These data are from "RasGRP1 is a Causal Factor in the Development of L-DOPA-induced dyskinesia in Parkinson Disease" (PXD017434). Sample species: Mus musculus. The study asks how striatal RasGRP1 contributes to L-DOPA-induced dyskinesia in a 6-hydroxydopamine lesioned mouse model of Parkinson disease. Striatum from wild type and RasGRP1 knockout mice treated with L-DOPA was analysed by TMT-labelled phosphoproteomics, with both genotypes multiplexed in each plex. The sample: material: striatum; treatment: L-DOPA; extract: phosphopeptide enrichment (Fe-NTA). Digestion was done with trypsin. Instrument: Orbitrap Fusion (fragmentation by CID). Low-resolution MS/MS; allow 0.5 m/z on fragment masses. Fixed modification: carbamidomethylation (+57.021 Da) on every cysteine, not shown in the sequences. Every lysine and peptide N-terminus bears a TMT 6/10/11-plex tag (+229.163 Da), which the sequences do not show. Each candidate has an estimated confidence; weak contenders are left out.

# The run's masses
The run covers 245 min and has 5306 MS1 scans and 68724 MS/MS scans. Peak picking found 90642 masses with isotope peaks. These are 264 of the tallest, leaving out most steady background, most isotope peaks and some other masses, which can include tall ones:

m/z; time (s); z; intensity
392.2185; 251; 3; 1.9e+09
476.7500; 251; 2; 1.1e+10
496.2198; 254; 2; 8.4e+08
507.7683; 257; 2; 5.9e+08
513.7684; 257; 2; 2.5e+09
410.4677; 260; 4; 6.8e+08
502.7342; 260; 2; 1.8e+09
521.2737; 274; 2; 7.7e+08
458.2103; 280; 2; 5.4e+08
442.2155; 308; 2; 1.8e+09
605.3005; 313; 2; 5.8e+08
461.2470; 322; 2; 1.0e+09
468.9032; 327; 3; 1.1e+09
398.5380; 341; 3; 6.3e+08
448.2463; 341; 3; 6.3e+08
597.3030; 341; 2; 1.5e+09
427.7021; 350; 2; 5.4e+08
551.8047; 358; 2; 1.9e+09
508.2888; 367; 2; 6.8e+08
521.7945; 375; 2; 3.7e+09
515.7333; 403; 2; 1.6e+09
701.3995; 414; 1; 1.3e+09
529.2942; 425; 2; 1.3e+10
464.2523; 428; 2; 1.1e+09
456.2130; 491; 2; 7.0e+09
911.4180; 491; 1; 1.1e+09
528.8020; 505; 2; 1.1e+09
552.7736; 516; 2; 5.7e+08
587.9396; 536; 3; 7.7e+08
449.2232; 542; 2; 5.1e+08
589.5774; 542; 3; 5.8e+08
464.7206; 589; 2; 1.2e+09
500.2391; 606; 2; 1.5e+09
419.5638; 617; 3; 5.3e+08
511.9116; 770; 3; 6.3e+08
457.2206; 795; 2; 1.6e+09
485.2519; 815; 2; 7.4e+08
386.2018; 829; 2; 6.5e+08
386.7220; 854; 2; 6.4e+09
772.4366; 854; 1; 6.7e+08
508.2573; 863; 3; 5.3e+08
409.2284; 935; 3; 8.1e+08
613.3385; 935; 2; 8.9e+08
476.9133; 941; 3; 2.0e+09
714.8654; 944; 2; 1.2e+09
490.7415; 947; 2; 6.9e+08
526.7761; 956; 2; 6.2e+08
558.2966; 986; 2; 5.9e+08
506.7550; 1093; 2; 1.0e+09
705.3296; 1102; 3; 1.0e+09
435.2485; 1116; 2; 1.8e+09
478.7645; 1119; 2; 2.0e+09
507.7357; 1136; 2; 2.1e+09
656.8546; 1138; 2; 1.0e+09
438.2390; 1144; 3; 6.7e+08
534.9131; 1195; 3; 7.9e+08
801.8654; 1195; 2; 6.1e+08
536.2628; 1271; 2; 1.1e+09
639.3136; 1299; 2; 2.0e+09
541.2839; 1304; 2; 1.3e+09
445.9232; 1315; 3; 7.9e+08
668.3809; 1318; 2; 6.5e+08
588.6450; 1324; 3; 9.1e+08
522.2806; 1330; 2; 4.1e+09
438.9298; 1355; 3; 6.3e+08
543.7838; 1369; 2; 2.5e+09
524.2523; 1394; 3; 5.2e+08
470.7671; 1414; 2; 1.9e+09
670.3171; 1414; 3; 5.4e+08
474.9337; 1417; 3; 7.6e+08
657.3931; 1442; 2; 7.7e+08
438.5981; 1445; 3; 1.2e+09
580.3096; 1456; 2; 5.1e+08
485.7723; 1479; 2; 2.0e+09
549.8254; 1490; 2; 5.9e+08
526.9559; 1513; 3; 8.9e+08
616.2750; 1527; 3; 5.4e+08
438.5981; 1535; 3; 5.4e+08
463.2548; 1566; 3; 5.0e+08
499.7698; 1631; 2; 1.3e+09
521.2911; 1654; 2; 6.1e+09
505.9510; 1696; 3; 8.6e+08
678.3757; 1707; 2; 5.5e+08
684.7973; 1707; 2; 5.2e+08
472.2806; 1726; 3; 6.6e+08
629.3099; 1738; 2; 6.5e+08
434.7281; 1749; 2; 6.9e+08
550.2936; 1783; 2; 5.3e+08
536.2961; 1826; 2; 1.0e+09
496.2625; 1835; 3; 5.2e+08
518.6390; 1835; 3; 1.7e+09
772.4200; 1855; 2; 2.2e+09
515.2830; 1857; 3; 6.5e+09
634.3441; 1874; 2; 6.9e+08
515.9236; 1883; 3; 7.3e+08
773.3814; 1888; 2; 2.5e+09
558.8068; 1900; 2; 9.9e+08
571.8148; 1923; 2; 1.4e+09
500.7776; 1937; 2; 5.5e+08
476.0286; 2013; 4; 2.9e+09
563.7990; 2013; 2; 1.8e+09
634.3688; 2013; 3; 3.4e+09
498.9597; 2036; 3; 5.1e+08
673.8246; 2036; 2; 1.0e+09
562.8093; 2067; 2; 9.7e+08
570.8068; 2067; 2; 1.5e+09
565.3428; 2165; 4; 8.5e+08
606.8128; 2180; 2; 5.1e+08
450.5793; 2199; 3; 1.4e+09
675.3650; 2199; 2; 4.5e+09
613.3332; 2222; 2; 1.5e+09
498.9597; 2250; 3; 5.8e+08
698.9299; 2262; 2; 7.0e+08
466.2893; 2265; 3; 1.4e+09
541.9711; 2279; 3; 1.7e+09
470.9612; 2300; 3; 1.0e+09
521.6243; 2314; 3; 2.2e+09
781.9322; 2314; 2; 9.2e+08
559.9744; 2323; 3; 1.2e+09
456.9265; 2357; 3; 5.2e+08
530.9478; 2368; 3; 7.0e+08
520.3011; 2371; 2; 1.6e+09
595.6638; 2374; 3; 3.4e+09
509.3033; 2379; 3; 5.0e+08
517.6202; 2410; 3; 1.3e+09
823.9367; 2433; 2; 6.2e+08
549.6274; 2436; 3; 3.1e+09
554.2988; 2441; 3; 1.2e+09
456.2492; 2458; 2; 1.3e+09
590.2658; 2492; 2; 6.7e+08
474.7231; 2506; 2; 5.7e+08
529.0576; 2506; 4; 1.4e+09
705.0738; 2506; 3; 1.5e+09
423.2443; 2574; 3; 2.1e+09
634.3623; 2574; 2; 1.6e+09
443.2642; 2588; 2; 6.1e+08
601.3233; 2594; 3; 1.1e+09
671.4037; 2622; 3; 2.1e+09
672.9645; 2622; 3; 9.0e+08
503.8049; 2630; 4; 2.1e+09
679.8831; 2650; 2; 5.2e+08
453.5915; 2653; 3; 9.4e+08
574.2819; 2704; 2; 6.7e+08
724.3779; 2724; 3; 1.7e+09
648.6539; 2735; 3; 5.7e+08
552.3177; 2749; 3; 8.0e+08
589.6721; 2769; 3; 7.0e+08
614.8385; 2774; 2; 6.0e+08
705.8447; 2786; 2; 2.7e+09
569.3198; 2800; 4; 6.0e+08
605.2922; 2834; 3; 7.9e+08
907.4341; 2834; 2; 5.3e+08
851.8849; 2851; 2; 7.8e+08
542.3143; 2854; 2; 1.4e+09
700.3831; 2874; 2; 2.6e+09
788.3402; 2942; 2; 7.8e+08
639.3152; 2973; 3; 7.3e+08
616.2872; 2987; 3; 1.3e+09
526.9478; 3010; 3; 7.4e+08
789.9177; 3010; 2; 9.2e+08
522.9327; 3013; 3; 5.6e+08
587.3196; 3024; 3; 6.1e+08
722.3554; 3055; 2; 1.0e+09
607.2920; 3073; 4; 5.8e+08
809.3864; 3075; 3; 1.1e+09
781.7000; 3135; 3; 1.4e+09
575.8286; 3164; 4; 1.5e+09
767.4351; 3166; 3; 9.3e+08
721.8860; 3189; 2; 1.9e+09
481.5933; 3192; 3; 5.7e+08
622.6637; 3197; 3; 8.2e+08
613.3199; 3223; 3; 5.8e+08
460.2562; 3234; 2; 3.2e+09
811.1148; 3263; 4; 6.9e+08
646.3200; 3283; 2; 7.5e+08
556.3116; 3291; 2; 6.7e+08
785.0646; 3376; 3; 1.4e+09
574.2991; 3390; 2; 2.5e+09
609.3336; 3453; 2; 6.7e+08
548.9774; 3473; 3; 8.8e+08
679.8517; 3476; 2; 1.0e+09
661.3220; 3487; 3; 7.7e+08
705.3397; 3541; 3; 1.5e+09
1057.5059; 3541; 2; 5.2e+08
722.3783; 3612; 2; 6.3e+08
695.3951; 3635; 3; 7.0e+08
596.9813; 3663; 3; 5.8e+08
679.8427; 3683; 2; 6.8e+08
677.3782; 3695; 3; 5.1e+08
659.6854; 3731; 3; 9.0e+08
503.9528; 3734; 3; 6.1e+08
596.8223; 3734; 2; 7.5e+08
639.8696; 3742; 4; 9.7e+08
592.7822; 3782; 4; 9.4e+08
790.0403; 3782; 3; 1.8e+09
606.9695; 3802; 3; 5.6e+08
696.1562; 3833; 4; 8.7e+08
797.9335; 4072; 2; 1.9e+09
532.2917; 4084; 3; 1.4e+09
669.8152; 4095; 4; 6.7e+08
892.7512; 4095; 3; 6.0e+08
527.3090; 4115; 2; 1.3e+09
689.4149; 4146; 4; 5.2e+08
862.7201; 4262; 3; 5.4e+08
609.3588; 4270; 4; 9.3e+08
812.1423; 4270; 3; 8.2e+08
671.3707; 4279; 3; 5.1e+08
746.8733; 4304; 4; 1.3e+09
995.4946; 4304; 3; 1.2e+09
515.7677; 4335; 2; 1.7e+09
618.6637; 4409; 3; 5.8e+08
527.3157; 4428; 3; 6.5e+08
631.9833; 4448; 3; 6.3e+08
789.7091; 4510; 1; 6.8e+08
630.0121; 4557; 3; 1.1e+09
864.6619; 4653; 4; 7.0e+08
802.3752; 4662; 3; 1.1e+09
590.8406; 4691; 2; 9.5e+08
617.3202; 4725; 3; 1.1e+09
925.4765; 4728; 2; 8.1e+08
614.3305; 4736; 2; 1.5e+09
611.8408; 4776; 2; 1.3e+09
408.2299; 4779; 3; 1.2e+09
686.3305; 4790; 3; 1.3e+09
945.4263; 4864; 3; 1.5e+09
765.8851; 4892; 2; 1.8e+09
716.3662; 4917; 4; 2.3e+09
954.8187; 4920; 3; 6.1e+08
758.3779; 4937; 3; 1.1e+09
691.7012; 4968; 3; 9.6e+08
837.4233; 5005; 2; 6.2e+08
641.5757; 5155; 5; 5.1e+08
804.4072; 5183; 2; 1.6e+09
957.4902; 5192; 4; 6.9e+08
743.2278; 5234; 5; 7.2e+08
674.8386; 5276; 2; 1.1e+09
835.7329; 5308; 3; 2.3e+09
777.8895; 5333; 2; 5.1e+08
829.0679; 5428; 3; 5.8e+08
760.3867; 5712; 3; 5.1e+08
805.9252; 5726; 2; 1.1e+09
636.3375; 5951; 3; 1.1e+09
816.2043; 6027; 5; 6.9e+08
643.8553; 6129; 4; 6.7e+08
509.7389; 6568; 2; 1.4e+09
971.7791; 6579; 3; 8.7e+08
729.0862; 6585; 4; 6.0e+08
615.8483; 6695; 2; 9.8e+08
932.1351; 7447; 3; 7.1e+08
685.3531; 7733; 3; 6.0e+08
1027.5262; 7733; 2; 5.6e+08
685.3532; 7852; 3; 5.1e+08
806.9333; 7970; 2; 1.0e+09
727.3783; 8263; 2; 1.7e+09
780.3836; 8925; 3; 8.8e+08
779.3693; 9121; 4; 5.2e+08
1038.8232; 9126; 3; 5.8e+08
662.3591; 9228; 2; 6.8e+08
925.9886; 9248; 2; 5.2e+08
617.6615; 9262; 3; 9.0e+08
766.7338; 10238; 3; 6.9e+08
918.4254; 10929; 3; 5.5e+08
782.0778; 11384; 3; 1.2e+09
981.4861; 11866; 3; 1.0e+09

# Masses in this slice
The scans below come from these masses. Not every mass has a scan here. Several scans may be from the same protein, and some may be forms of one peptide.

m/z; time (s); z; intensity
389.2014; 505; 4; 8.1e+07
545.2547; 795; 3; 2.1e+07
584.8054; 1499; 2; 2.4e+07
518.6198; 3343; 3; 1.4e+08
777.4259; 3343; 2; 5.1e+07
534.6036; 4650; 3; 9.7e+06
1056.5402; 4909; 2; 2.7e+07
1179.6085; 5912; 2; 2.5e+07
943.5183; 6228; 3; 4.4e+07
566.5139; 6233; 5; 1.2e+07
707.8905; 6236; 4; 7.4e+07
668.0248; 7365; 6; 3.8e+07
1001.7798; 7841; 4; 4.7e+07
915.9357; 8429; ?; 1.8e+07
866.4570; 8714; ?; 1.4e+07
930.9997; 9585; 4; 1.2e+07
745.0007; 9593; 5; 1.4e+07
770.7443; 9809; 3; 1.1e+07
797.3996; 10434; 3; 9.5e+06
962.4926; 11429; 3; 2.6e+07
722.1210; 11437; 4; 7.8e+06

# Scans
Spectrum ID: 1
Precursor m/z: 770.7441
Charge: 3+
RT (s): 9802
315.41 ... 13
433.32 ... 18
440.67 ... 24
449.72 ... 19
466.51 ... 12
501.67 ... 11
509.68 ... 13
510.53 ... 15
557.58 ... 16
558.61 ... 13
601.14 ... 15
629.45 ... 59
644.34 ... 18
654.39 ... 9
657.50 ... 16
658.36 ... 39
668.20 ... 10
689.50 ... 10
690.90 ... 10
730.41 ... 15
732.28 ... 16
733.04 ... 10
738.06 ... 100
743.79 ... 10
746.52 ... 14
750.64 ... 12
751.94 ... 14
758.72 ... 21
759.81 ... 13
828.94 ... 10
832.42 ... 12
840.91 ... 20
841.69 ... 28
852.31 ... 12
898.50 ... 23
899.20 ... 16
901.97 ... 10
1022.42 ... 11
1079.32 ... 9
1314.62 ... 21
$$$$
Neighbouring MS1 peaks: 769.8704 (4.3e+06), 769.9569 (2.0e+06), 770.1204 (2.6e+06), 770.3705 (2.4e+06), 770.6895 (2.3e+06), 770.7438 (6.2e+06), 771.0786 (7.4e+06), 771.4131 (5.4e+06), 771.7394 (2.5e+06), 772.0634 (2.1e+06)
Peak labels:
  315.41 y4++
  433.32 y2
  449.72 y7++
  629.45 y4
  730.41 y5
  738.06 parent-H3PO4+++
  746.52 b12-H2O++
  832.42 b14-H2O++
  840.91 b15-H3PO4++
  841.69 b14++
  898.50 y7
  1314.62 b11-H3PO4
Rank 1: MDSAVQAS[+79.9663]LSLPATPVGK, probability 50%; else MDSAVQASLS[+79.9663]LPATPVGK, probability 40%
Positional isomers that this scan does not fully resolve.
From: Nuclear distribution protein nudE-like 1 (Ndel1, Q9ERR1)

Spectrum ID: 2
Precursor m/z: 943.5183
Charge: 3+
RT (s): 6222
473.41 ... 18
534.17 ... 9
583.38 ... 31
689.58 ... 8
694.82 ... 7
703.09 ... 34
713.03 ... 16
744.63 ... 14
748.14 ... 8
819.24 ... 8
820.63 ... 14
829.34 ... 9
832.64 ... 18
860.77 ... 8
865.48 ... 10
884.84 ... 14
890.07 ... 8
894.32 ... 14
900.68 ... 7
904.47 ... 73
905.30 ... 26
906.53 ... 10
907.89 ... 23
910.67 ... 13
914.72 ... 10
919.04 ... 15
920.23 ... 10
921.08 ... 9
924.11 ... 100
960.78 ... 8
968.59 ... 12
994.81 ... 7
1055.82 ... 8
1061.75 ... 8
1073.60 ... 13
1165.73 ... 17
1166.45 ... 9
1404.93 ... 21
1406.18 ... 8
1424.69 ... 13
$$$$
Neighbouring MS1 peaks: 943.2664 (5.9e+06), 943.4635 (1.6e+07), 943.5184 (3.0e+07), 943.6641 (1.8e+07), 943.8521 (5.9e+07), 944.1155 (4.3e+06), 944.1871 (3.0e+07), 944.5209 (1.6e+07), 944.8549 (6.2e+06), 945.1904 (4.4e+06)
Peak labels:
  473.41 y2
  534.17 b6++
  583.38 b7++
  689.58 y4
  703.09 b10++
  713.03 y11++
  832.64 y14++
  1061.75 b17-H2O++
  1073.60 y8
  1165.73 b7
  1404.93 b10
  1424.69 y11
Rank 1: LKPAPTVPAAPSS[+79.9663]PDATSEPK, probability 70%; else LKPAPTVPAAPS[+79.9663]SPDATSEPK, probability 5%
Positional isomers that this scan does not fully resolve.
From: Cell cycle exit and neuronal differentiation protein 1 (Cend1, Q9JKC6), if the peptide is right

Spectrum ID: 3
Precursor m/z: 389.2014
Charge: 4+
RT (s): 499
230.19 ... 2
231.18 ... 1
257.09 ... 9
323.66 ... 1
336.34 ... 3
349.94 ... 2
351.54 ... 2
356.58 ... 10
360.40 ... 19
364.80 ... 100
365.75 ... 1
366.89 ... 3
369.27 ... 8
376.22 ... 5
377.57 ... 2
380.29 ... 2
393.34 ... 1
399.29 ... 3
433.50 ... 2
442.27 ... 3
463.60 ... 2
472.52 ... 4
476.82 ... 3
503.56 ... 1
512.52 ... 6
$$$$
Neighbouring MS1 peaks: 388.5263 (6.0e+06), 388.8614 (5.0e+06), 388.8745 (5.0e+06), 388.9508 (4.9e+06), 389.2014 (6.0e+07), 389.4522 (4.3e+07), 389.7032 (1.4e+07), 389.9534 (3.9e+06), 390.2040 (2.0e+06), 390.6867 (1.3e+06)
Peak labels:
  364.80 parent-H3PO4++++
  376.22 y1
  442.27 b6++
  472.52 b8-H3PO4++
Rank 1: RGSGS[+79.9663]ESAHK, probability 65%; else RGS[+79.9663]GSESAHK, probability 35%
Positional isomers that this scan does not fully resolve.
From: Regulator of G-protein signaling 7-binding protein (Rgs7bp, Q8BQP9)

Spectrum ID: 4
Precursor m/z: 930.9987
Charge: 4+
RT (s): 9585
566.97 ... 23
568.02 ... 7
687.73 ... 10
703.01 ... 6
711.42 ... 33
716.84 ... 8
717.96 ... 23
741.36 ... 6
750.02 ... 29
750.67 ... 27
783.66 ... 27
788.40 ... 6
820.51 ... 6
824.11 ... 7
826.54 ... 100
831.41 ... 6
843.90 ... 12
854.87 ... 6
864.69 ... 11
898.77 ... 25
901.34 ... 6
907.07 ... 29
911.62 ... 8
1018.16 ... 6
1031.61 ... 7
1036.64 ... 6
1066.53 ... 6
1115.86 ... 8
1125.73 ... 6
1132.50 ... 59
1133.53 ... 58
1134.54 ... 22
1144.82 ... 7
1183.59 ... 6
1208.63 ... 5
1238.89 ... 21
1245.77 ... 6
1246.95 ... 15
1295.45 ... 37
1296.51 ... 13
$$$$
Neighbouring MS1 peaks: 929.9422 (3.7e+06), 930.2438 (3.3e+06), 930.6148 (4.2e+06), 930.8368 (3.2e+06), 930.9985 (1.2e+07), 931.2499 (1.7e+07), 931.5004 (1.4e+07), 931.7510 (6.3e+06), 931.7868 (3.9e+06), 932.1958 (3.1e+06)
Peak labels:
  566.97 y10++
  687.73 y12++
  717.96 y19+++
  826.54 b17+++
  843.90 b10++
  1132.50 y10 or y20++
  1238.89 b17++
  1245.77 y11
  1295.45 b18++
Rank 1: EKPVIQHS[+79.9663]IDYQTAVVEIPPALIVHDDR, probability 50%; else EKPVIQHSIDY[+79.9663]QTAVVEIPPALIVHDDR, probability 25%; else EKPVIQHSIDYQT[+79.9663]AVVEIPPALIVHDDR, probability 15%
Positional isomers that this scan does not fully resolve.
From: Protein diaphanous homolog 2 (Diaph2, O70566)

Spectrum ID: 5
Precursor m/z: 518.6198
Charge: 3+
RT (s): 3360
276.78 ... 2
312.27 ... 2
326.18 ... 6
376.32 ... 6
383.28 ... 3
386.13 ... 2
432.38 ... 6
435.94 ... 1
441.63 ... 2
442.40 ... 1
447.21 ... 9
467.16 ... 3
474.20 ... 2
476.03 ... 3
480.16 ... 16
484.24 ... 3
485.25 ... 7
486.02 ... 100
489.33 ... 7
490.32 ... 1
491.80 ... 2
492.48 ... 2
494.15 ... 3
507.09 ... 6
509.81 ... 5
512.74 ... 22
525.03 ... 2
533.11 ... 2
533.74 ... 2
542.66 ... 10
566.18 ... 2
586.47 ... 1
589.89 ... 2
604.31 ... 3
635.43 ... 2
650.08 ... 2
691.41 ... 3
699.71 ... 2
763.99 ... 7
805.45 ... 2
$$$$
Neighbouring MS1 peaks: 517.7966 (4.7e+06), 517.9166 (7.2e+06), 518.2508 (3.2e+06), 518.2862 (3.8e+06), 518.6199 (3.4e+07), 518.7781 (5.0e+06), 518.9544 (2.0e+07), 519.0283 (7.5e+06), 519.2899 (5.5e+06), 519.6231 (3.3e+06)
Peak labels:
  326.18 b4-H3PO4++
  376.32 y1
  383.28 b5-H3PO4++
  432.38 b5++
  484.24 b7-H3PO4++
  486.02 parent-H3PO4+++
  489.33 y2
  490.32 y2 isotope
  512.74 parent-H2O+++
  604.31 y3
  691.41 y4
  805.45 y5
Rank 1: RPS[+79.9663]VNSDLK, probability 99%
From: GTP-binding protein Rhes (Rasd2, P63032)

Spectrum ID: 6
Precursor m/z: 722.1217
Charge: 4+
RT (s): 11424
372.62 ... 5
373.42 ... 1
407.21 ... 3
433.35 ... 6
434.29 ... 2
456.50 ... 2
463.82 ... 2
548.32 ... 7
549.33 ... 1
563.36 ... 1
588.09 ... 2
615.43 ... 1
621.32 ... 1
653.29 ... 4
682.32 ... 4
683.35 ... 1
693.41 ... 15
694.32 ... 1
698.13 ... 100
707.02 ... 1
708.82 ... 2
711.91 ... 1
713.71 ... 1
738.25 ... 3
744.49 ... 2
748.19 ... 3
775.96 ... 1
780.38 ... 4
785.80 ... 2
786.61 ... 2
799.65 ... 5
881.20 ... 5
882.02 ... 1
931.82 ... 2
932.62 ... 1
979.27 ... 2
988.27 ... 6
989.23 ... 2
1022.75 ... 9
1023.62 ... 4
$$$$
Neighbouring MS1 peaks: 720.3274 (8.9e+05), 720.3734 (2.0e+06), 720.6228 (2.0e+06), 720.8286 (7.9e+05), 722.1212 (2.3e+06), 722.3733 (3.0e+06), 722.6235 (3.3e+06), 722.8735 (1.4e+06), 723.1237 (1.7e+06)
Peak labels:
  407.21 y6-H3PO4++
  433.35 y2
  434.29 y2 isotope
  463.82 y7-H3PO4++
  548.32 y3
  549.33 y3 isotope
  698.13 parent-H3PO4++++
  744.49 y5
  881.20 b10++
  931.82 b11++
  988.27 b12++
  1022.75 b13-H3PO4++
Rank 1: DKPMYDEIFYTLS[+79.9663]PVDGK, probability 90%
From: EH domain-containing protein 3 (Ehd3, Q9QXY6)

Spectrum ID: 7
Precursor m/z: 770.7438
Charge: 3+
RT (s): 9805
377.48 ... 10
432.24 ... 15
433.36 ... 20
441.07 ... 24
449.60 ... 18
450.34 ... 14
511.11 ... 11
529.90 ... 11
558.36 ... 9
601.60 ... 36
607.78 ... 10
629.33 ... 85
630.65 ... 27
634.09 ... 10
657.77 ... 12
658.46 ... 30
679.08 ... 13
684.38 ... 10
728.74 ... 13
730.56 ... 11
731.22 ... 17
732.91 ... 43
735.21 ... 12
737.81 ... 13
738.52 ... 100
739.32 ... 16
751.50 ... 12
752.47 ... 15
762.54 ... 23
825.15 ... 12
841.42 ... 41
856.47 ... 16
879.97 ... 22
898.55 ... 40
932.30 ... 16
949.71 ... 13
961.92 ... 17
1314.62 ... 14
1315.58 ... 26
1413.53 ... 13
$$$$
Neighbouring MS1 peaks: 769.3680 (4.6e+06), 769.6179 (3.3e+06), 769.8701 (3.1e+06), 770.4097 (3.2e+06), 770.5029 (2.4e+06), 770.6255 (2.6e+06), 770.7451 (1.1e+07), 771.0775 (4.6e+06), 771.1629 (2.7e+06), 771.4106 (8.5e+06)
Peak labels:
  433.36 y2
  601.60 b10-H3PO4++
  629.33 y4
  634.09 b4
  657.77 b11-H3PO4++
  730.56 y5
  738.52 parent-H3PO4+++
  841.42 b14++
  898.55 y7
  932.30 b7
  1314.62 b11-H3PO4
Rank 1: MDSAVQAS[+79.9663]LSLPATPVGK, probability 50%; else MDSAVQASLS[+79.9663]LPATPVGK, probability 40%
Positional isomers that this scan does not fully resolve.
From: Nuclear distribution protein nudE-like 1 (Ndel1, Q9ERR1)

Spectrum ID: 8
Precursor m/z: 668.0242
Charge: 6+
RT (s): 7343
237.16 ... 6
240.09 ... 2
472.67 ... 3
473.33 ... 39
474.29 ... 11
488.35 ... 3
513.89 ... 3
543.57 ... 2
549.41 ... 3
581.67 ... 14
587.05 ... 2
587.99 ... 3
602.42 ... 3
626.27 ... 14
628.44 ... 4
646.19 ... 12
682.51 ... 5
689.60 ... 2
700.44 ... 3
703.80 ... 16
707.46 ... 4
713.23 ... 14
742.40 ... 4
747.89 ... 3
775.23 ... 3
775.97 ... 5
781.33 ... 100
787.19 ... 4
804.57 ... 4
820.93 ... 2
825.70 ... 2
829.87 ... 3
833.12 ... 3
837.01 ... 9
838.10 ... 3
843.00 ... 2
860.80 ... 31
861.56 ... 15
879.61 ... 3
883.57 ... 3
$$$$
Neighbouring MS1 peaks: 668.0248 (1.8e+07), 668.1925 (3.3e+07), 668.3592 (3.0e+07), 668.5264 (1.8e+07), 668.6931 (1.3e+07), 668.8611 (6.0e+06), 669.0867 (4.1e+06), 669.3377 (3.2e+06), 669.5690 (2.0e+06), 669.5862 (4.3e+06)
Peak labels:
  473.33 y2
  474.29 y2 isotope
  646.19 b10++
  689.60 y4
  707.46 b5-H2O
  713.23 y11++
  837.01 b20+++
  860.80 b21+++
  883.57 y16-H3PO4++
Rank 1: ADPVLLNNHSNLKPAPTVPAAPSS[+79.9663]PDATSEPK, probability 65%; else ADPVLLNNHSNLKPAPTVPAAPS[+79.9663]SPDATSEPK, probability 15%
Positional isomers that this scan does not fully resolve.
From: Cell cycle exit and neuronal differentiation protein 1 (Cend1, Q9JKC6), if the peptide is right

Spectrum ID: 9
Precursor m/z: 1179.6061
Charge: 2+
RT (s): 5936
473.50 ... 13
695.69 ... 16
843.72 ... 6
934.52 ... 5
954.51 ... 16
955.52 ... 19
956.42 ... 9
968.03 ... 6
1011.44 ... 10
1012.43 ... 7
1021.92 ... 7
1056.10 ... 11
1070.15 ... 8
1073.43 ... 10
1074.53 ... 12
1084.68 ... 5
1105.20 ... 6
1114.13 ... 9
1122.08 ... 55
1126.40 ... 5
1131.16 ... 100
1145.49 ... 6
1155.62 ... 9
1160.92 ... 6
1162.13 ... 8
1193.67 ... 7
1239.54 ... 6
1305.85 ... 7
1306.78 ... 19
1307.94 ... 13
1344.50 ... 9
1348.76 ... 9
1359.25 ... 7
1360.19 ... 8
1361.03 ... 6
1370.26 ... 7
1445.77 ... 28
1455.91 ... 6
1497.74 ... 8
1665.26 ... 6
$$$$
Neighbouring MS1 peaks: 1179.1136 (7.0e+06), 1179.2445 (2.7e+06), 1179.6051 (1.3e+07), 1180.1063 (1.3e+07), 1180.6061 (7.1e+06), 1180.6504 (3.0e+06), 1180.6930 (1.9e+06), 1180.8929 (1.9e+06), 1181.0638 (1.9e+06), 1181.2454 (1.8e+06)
Peak labels:
  473.50 y2
  695.69 b5
  843.72 y6-H2O
  934.52 b8
  1073.43 y8
  1497.74 b13
Rank 1: PAPTVPAAPSS[+79.9663]PDATSEPK, probability 50%; else PAPTVPAAPS[+79.9663]SPDATSEPK, probability 35%
Positional isomers that this scan does not fully resolve.
From: Cell cycle exit and neuronal differentiation protein 1 (Cend1, Q9JKC6)

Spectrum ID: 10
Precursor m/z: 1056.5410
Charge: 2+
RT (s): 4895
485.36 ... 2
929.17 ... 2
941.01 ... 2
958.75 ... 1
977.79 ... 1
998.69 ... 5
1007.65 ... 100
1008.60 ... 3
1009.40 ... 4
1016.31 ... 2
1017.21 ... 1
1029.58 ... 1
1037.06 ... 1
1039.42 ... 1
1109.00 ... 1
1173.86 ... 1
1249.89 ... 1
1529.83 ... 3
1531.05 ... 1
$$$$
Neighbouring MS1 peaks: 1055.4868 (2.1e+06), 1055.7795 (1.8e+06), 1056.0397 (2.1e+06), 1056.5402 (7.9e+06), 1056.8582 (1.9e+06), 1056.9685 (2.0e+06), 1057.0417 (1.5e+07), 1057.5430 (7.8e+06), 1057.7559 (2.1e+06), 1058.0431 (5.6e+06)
Peak labels:
  485.36 y4-H3PO4
  1007.65 parent-H3PO4++
  1529.83 b9
Rank 1: AKEEQELQDIQS[+79.9663]R, probability 60%
From: Neuronal membrane glycoprotein M6-b (Gpm6b, P35803), if the peptide is right

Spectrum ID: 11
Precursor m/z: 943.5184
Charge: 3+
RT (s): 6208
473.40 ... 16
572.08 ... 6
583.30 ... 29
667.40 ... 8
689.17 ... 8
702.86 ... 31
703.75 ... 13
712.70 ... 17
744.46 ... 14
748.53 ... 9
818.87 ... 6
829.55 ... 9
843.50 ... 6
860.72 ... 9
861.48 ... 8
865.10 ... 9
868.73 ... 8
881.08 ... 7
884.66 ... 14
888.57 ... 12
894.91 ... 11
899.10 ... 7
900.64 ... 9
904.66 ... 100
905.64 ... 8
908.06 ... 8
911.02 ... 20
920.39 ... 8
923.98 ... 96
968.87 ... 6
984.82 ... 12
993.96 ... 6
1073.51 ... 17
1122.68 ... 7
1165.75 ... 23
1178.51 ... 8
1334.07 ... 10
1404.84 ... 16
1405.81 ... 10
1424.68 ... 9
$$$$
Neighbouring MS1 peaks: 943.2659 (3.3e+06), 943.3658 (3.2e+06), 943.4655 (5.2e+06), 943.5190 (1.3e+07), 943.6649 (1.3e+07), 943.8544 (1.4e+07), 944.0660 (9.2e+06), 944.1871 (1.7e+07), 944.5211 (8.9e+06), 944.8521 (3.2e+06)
Peak labels:
  473.40 y2
  572.08 y9-H3PO4++
  583.30 b7++
  667.40 b9++
  689.17 y4
  702.86 b10++
  712.70 y11++
  748.53 y12++
  829.55 b13-H3PO4++ or y20+++
  843.50 y6-H2O
  868.73 b4
  911.02 parent-H3PO4+++
  984.82 b15++
  1073.51 y8
  1165.75 b7
  1334.07 b9
  1404.84 b10
  1405.81 b10 isotope
  1424.68 y11
Rank 1: LKPAPTVPAAPSS[+79.9663]PDATSEPK, probability 80%; else LKPAPTVPAAPS[+79.9663]SPDATSEPK, probability 5%
Positional isomers that this scan does not fully resolve.
From: Cell cycle exit and neuronal differentiation protein 1 (Cend1, Q9JKC6)

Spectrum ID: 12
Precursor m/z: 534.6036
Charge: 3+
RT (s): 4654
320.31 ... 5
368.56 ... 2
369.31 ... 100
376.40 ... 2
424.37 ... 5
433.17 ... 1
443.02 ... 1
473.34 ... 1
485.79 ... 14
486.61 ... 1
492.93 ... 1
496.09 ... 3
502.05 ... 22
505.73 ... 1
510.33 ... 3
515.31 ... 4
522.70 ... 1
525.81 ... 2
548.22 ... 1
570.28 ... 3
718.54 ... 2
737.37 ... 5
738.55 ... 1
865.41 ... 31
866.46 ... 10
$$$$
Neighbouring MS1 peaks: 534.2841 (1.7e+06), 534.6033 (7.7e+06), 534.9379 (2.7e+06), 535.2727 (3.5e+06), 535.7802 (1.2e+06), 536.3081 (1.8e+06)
Peak labels:
  320.31 y4-H3PO4++
  369.31 y4++
  424.37 b6-H2O++
  485.79 y6++
  502.05 parent-H3PO4+++
  718.54 b5
  737.37 y4
  738.55 y4 isotope
  865.41 b6
  866.46 b6 isotope
Rank 1: GTENSFPS[+79.9663]PK, probability 99%
From: Nuclear distribution protein nudE-like 1 (Ndel1, Q9ERR1)

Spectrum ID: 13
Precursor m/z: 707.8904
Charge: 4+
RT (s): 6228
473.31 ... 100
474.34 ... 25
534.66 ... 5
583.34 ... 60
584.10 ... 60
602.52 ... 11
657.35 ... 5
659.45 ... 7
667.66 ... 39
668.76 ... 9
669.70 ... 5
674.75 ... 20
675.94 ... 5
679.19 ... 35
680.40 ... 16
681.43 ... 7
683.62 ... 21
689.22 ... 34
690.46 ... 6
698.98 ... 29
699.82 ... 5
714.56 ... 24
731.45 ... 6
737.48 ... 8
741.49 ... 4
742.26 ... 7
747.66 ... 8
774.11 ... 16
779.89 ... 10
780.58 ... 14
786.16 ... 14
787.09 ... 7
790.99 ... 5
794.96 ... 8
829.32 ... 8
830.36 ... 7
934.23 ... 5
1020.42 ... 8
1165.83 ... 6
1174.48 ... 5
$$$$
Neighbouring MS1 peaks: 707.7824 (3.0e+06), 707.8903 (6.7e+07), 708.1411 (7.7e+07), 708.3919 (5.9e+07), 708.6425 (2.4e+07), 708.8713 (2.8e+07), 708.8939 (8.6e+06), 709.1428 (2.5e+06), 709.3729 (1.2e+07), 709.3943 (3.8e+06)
Peak labels:
  473.31 y2
  474.34 y2 isotope
  583.34 b7++
  602.52 y3
  667.66 b9++
  689.22 y4
  780.58 b3-NH3
  786.16 b12-H2O++
  794.96 b12++
  1020.42 b16++
  1165.83 b7
Rank 1: LKPAPTVPAAPSS[+79.9663]PDATSEPK, probability 65%; else LKPAPTVPAAPS[+79.9663]SPDATSEPK, probability 15%; else LKPAPTVPAAPSSPDAT[+79.9663]SEPK, probability 5%
Positional isomers that this scan does not fully resolve.
From: Cell cycle exit and neuronal differentiation protein 1 (Cend1, Q9JKC6)

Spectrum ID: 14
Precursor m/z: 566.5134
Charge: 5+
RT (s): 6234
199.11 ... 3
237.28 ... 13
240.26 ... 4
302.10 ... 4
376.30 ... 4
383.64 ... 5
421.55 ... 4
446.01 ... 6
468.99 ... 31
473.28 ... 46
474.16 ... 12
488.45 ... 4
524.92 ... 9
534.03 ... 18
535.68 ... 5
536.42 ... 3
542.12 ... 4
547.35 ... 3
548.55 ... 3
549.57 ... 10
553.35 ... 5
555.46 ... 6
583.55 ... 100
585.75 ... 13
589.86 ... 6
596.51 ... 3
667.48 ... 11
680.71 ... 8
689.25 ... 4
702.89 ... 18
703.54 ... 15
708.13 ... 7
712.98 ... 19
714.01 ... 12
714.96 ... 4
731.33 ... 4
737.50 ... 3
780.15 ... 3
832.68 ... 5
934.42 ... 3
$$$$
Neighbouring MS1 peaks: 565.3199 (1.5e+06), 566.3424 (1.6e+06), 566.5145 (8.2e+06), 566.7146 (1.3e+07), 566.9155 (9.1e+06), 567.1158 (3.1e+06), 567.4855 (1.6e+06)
Peak labels:
  237.28 y2++
  376.30 y1
  473.28 y2
  474.16 y2 isotope
  534.03 b6++
  583.55 b7++
  667.48 b9++
  689.25 y4
  702.89 b10++
  712.98 y11++
Rank 1: LKPAPTVPAAPSS[+79.9663]PDATSEPK, probability 65%; else LKPAPTVPAAPS[+79.9663]SPDATSEPK, probability 10%; else LKPAPTVPAAPSSPDAT[+79.9663]SEPK, probability 10%
Positional isomers that this scan does not fully resolve.
From: Cell cycle exit and neuronal differentiation protein 1 (Cend1, Q9JKC6)

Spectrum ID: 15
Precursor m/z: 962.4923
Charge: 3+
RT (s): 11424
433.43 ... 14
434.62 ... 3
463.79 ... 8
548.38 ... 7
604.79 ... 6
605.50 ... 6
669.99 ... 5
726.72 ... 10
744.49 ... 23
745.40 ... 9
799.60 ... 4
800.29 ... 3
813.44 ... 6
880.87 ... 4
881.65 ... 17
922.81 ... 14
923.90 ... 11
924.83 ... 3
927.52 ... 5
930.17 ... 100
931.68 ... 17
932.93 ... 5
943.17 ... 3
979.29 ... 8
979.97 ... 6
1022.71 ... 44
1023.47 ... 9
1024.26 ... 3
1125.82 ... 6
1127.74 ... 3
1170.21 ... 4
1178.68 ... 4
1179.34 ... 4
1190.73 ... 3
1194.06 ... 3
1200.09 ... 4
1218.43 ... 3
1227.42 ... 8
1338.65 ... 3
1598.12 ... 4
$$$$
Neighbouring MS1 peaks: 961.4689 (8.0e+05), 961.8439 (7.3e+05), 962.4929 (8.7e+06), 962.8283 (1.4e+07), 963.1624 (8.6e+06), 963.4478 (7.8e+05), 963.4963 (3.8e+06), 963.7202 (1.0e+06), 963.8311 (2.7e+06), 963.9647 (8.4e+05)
Same neutral mass as scan 6, in a different charge state and at about the same time. Shared peaks include that scan's b10++, b11++, y2, y3 and y5.
Peak labels:
  433.43 y2
  434.62 y2 isotope
  463.79 y7-H3PO4++
  548.38 y3
  604.79 b6++
  744.49 y5
  745.40 y5 isotope
  813.44 y6-H3PO4
  880.87 b10++
  922.81 b11-H2O++
  930.17 parent-H3PO4+++
  931.68 b11++
  1022.71 b13-H3PO4++
  1125.82 y8
  1227.42 b16++
  1598.12 b9
Rank 1: DKPMYDEIFYTLS[+79.9663]PVDGK, probability 98%
From: EH domain-containing protein 3 (Ehd3, Q9QXY6)

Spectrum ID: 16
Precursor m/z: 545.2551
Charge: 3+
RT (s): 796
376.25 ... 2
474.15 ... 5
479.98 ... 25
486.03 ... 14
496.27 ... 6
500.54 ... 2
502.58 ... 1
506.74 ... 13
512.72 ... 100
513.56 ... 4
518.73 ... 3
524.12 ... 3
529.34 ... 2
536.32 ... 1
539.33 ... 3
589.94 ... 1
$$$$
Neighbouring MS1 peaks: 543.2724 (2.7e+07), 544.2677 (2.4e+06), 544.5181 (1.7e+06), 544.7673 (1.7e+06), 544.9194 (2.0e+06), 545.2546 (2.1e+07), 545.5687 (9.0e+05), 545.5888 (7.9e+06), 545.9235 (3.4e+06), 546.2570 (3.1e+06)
Peak labels:
  496.27 y2-NH3
  512.72 parent-H3PO4+++
  524.12 y6++
  539.33 parent-H2O+++
Rank 1: RGSGS[+79.9663]ES[+79.9663]AHK, probability 50%; else RGS[+79.9663]GSES[+79.9663]AHK, probability 20%; else RGS[+79.9663]GS[+79.9663]ESAHK, probability 15%
Positional isomers that this scan does not fully resolve.
From: Regulator of G-protein signaling 7-binding protein (Rgs7bp, Q8BQP9)

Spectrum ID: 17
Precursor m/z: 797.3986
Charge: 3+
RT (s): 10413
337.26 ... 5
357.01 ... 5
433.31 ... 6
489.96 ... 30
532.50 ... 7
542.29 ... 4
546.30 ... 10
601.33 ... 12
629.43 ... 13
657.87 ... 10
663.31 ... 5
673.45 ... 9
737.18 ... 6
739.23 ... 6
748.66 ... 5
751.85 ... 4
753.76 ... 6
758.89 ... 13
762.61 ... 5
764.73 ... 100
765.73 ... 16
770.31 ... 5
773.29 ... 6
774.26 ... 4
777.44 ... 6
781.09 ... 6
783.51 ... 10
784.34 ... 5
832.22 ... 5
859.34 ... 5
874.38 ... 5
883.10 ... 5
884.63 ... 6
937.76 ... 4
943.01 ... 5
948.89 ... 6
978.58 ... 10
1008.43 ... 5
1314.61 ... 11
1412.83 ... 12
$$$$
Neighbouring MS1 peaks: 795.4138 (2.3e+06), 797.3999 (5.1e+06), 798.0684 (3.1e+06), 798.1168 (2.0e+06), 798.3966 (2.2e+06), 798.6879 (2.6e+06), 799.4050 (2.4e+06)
Peak labels:
  357.01 y5-H3PO4++
  433.31 y2
  489.96 y7++
  532.50 y3
  546.30 y8++
  601.33 b10-H3PO4++
  629.43 y4
  657.87 b11-H3PO4++
  764.73 parent-H3PO4+++
  783.51 y6-H3PO4
  784.34 y6-H3PO4 isotope
  874.38 y15++
  978.58 y7
  1314.61 b11-H3PO4
  1412.83 b11
Rank 1: MDS[+79.9663]AVQASLSLPAT[+79.9663]PVGK, probability 40%; else MDSAVQAS[+79.9663]LSLPAT[+79.9663]PVGK, probability 40%; else MDSAVQASLS[+79.9663]LPAT[+79.9663]PVGK, probability 5%
Positional isomers that this scan does not fully resolve.
From: Nuclear distribution protein nudE-like 1 (Ndel1, Q9ERR1)

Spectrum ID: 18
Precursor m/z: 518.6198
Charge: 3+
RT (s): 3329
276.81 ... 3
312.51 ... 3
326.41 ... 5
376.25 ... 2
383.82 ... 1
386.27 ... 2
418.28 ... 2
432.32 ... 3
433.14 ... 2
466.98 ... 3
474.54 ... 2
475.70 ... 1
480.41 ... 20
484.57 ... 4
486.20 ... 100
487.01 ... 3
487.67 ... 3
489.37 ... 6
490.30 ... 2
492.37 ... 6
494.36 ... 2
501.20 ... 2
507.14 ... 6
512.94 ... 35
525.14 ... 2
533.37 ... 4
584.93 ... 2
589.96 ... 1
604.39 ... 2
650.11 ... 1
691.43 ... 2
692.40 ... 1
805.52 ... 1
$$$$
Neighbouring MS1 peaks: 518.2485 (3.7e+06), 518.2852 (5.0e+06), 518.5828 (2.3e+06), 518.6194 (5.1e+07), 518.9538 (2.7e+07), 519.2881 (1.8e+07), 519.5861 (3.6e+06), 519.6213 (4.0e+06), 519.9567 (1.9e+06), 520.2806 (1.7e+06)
Peak labels:
  276.81 b3-H3PO4++
  326.41 b4-H3PO4++
  432.32 b5++
  484.57 b7-H3PO4++
  486.20 parent-H3PO4+++
  489.37 y2
  490.30 y2 isotope
  512.94 parent-H2O+++
  533.37 b7++
Rank 1: RPS[+79.9663]VNSDLK, probability 99%
From: GTP-binding protein Rhes (Rasd2, P63032)

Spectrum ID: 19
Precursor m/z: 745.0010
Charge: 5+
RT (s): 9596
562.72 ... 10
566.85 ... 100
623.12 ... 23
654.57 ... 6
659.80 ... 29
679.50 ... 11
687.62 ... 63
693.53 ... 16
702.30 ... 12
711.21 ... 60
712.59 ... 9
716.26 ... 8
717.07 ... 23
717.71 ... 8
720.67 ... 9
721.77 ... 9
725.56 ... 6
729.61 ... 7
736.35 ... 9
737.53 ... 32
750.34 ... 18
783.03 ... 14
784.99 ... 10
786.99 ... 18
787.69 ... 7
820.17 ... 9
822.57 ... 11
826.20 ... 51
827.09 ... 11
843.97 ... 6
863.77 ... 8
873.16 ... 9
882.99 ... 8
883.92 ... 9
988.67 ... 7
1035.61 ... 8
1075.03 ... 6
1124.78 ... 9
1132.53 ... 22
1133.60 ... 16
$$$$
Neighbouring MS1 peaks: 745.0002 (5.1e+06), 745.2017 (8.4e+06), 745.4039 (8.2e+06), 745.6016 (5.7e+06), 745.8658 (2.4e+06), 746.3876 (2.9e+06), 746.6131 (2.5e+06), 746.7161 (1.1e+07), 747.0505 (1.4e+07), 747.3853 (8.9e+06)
Peak labels:
  566.85 y10++
  716.26 b2
  725.56 parent-H3PO4^5
  729.61 b8++
  736.35 y6-H2O
  786.99 y14++
  822.57 y15++
  826.20 b17+++
  873.16 y16++
  1035.61 y9
  1075.03 b14++
  1124.78 b15++
  1132.53 y10
  1133.60 y10 isotope
Rank 1: EKPVIQHS[+79.9663]IDYQTAVVEIPPALIVHDDR, probability 55%; else EKPVIQHSIDY[+79.9663]QTAVVEIPPALIVHDDR, probability 20%; else EKPVIQHSIDYQT[+79.9663]AVVEIPPALIVHDDR, probability 15%
Positional isomers that this scan does not fully resolve.
From: Protein diaphanous homolog 2 (Diaph2, O70566)

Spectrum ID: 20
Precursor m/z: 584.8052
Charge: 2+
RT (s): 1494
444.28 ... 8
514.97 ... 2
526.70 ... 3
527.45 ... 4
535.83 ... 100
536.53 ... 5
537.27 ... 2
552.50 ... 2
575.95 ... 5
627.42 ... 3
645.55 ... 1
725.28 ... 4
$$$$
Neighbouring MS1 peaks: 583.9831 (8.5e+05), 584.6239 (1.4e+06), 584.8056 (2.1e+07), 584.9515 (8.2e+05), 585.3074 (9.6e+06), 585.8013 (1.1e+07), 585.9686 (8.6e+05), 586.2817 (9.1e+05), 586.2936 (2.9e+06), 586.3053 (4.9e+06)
Peak labels:
  444.28 y4
  535.83 parent-H3PO4++
  575.95 parent-H2O++
  627.42 b4-H3PO4
  725.28 b4
Rank 1: RGS[+79.9663]DIGVR, probability 60%
From: SH3 domain-binding protein 5-like (Sh3bp5l, Q99LH9), if the peptide is right

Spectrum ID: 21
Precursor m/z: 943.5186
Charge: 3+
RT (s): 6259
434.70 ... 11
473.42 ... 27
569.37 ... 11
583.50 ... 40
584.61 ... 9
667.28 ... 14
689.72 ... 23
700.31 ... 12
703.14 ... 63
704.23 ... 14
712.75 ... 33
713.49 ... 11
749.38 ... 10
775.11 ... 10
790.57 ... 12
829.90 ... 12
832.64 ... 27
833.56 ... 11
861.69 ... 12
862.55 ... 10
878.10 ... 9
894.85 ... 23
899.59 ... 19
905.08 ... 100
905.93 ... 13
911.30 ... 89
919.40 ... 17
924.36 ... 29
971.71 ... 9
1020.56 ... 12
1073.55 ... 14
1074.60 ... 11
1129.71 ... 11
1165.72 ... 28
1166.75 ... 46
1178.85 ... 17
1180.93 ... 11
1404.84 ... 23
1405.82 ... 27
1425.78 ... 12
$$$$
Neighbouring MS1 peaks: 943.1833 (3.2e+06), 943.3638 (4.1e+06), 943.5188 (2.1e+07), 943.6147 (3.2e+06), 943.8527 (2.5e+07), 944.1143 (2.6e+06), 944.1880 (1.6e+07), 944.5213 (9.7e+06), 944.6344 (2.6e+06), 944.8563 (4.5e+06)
Peak labels:
  434.70 b4++
  473.42 y2
  583.50 b7++
  667.28 b9++
  700.31 b2
  703.14 b10++
  712.75 y11++
  790.57 y5
  829.90 b13-H3PO4++ or y20+++
  832.64 y14++
  861.69 y6
  878.10 b14-H3PO4++
  911.30 parent-H3PO4+++
  1073.55 y8
  1074.60 y8 isotope
  1129.71 b19-H3PO4++
  1165.72 b7
  1178.85 b19++
  1404.84 b10
Rank 1: LKPAPTVPAAPSS[+79.9663]PDATSEPK, probability 85%; else LKPAPTVPAAPS[+79.9663]SPDATSEPK, probability 10%
Positional isomers that this scan does not fully resolve.
From: Cell cycle exit and neuronal differentiation protein 1 (Cend1, Q9JKC6)

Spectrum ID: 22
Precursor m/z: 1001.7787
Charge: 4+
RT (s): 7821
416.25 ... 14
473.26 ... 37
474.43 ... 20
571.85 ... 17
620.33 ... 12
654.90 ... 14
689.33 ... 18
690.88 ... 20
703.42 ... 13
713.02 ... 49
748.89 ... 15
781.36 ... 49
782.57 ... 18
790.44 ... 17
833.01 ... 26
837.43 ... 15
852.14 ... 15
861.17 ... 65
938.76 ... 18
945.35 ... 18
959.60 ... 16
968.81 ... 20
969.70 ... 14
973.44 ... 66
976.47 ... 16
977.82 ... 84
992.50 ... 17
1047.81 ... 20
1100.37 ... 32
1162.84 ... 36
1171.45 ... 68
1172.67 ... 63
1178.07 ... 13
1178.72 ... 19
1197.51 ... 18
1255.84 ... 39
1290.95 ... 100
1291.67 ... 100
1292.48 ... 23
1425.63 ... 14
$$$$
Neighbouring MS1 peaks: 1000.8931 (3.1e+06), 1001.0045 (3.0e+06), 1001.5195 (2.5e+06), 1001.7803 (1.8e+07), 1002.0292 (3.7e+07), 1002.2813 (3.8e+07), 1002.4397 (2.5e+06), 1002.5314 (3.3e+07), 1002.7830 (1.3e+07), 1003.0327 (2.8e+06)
Peak labels:
  416.25 b2
  473.26 y2
  571.85 y9-H3PO4++
  689.33 y4
  703.42 b11++
  713.02 y11++
  781.36 b18+++
  790.44 y5
  837.43 b20+++
  861.17 b21+++ or y6
  938.76 b13++
  945.35 b24-H3PO4+++
  976.47 y7
  1171.45 b18++
  1178.07 b30+++
  1290.95 b21++
  1291.67 b10
  1292.48 b10 isotope
Rank 1: ADPVLLN[+0.9840]NHSNLKPAPTVPAAPSS[+79.9663]PDATSEPK, probability 40%; else ADPVLLNN[+0.9840]HSNLKPAPTVPAAPSS[+79.9663]PDATSEPK, probability 35%; else ADPVLLNNHSN[+0.9840]LKPAPTVPAAPSS[+79.9663]PDATSEPK, probability 15%
From: Cell cycle exit and neuronal differentiation protein 1 (Cend1, Q9JKC6)

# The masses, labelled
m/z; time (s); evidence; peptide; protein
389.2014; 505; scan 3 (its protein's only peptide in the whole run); RGSGS[+79.9663]ESAHK (site uncertain); Rgs7bp (rests on one peptide)
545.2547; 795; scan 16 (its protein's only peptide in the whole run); RGSGS[+79.9663]ES[+79.9663]AHK (site uncertain); Rgs7bp (rests on one peptide)
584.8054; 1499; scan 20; RGS[+79.9663]DIGVR (uncertain); Sh3bp5l, if the peptide is right
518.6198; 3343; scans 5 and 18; RPS[+79.9663]VNSDLK; Rasd2
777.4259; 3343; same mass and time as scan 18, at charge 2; RPS[+79.9663]VNSDLK; Rasd2
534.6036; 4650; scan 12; GTENSFPS[+79.9663]PK; Ndel1
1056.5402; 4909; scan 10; AKEEQELQDIQS[+79.9663]R (uncertain); Gpm6b, if the peptide is right
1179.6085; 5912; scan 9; PAPTVPAAPSS[+79.9663]PDATSEPK (site uncertain); Cend1
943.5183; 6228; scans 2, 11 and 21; LKPAPTVPAAPSS[+79.9663]PDATSEPK (site uncertain); Cend1
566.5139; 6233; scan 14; LKPAPTVPAAPSS[+79.9663]PDATSEPK (site uncertain); Cend1
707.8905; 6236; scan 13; LKPAPTVPAAPSS[+79.9663]PDATSEPK (site uncertain); Cend1
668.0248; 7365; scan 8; ADPVLLNNHSNLKPAPTVPAAPSS[+79.9663]PDATSEPK (uncertain); Cend1, if the peptide is right
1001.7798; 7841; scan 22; ADPVLLN[+0.9840]NHSNLKPAPTVPAAPSS[+79.9663]PDATSEPK (uncertain); Cend1
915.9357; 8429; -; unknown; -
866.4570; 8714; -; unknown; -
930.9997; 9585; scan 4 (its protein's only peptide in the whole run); EKPVIQHS[+79.9663]IDYQTAVVEIPPALIVHDDR (site uncertain); Diaph2 (rests on one peptide)
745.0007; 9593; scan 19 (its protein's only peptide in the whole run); EKPVIQHS[+79.9663]IDYQTAVVEIPPALIVHDDR (site uncertain); Diaph2 (rests on one peptide)
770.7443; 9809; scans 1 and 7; MDSAVQAS[+79.9663]LSLPATPVGK (site uncertain); Ndel1
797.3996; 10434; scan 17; MDS[+79.9663]AVQASLSLPAT[+79.9663]PVGK (site uncertain); Ndel1
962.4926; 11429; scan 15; DKPMYDEIFYTLS[+79.9663]PVDGK; Ehd3
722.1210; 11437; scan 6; DKPMYDEIFYTLS[+79.9663]PVDGK; Ehd3

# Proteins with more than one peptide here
- Scans 1, 7, 12 and 17: 2 peptides of Nuclear distribution protein nudE-like 1 (Ndel1, Q9ERR1). These scans cover residues 206-233 of its 345 residues.
- Scans 9, 11, 13, 14, 21 and 22: 3 peptides of Cell cycle exit and neuronal differentiation protein 1 (Cend1, Q9JKC6). These scans cover residues 67-98 of its 149 residues. Scans 2 and 8 may belong here too.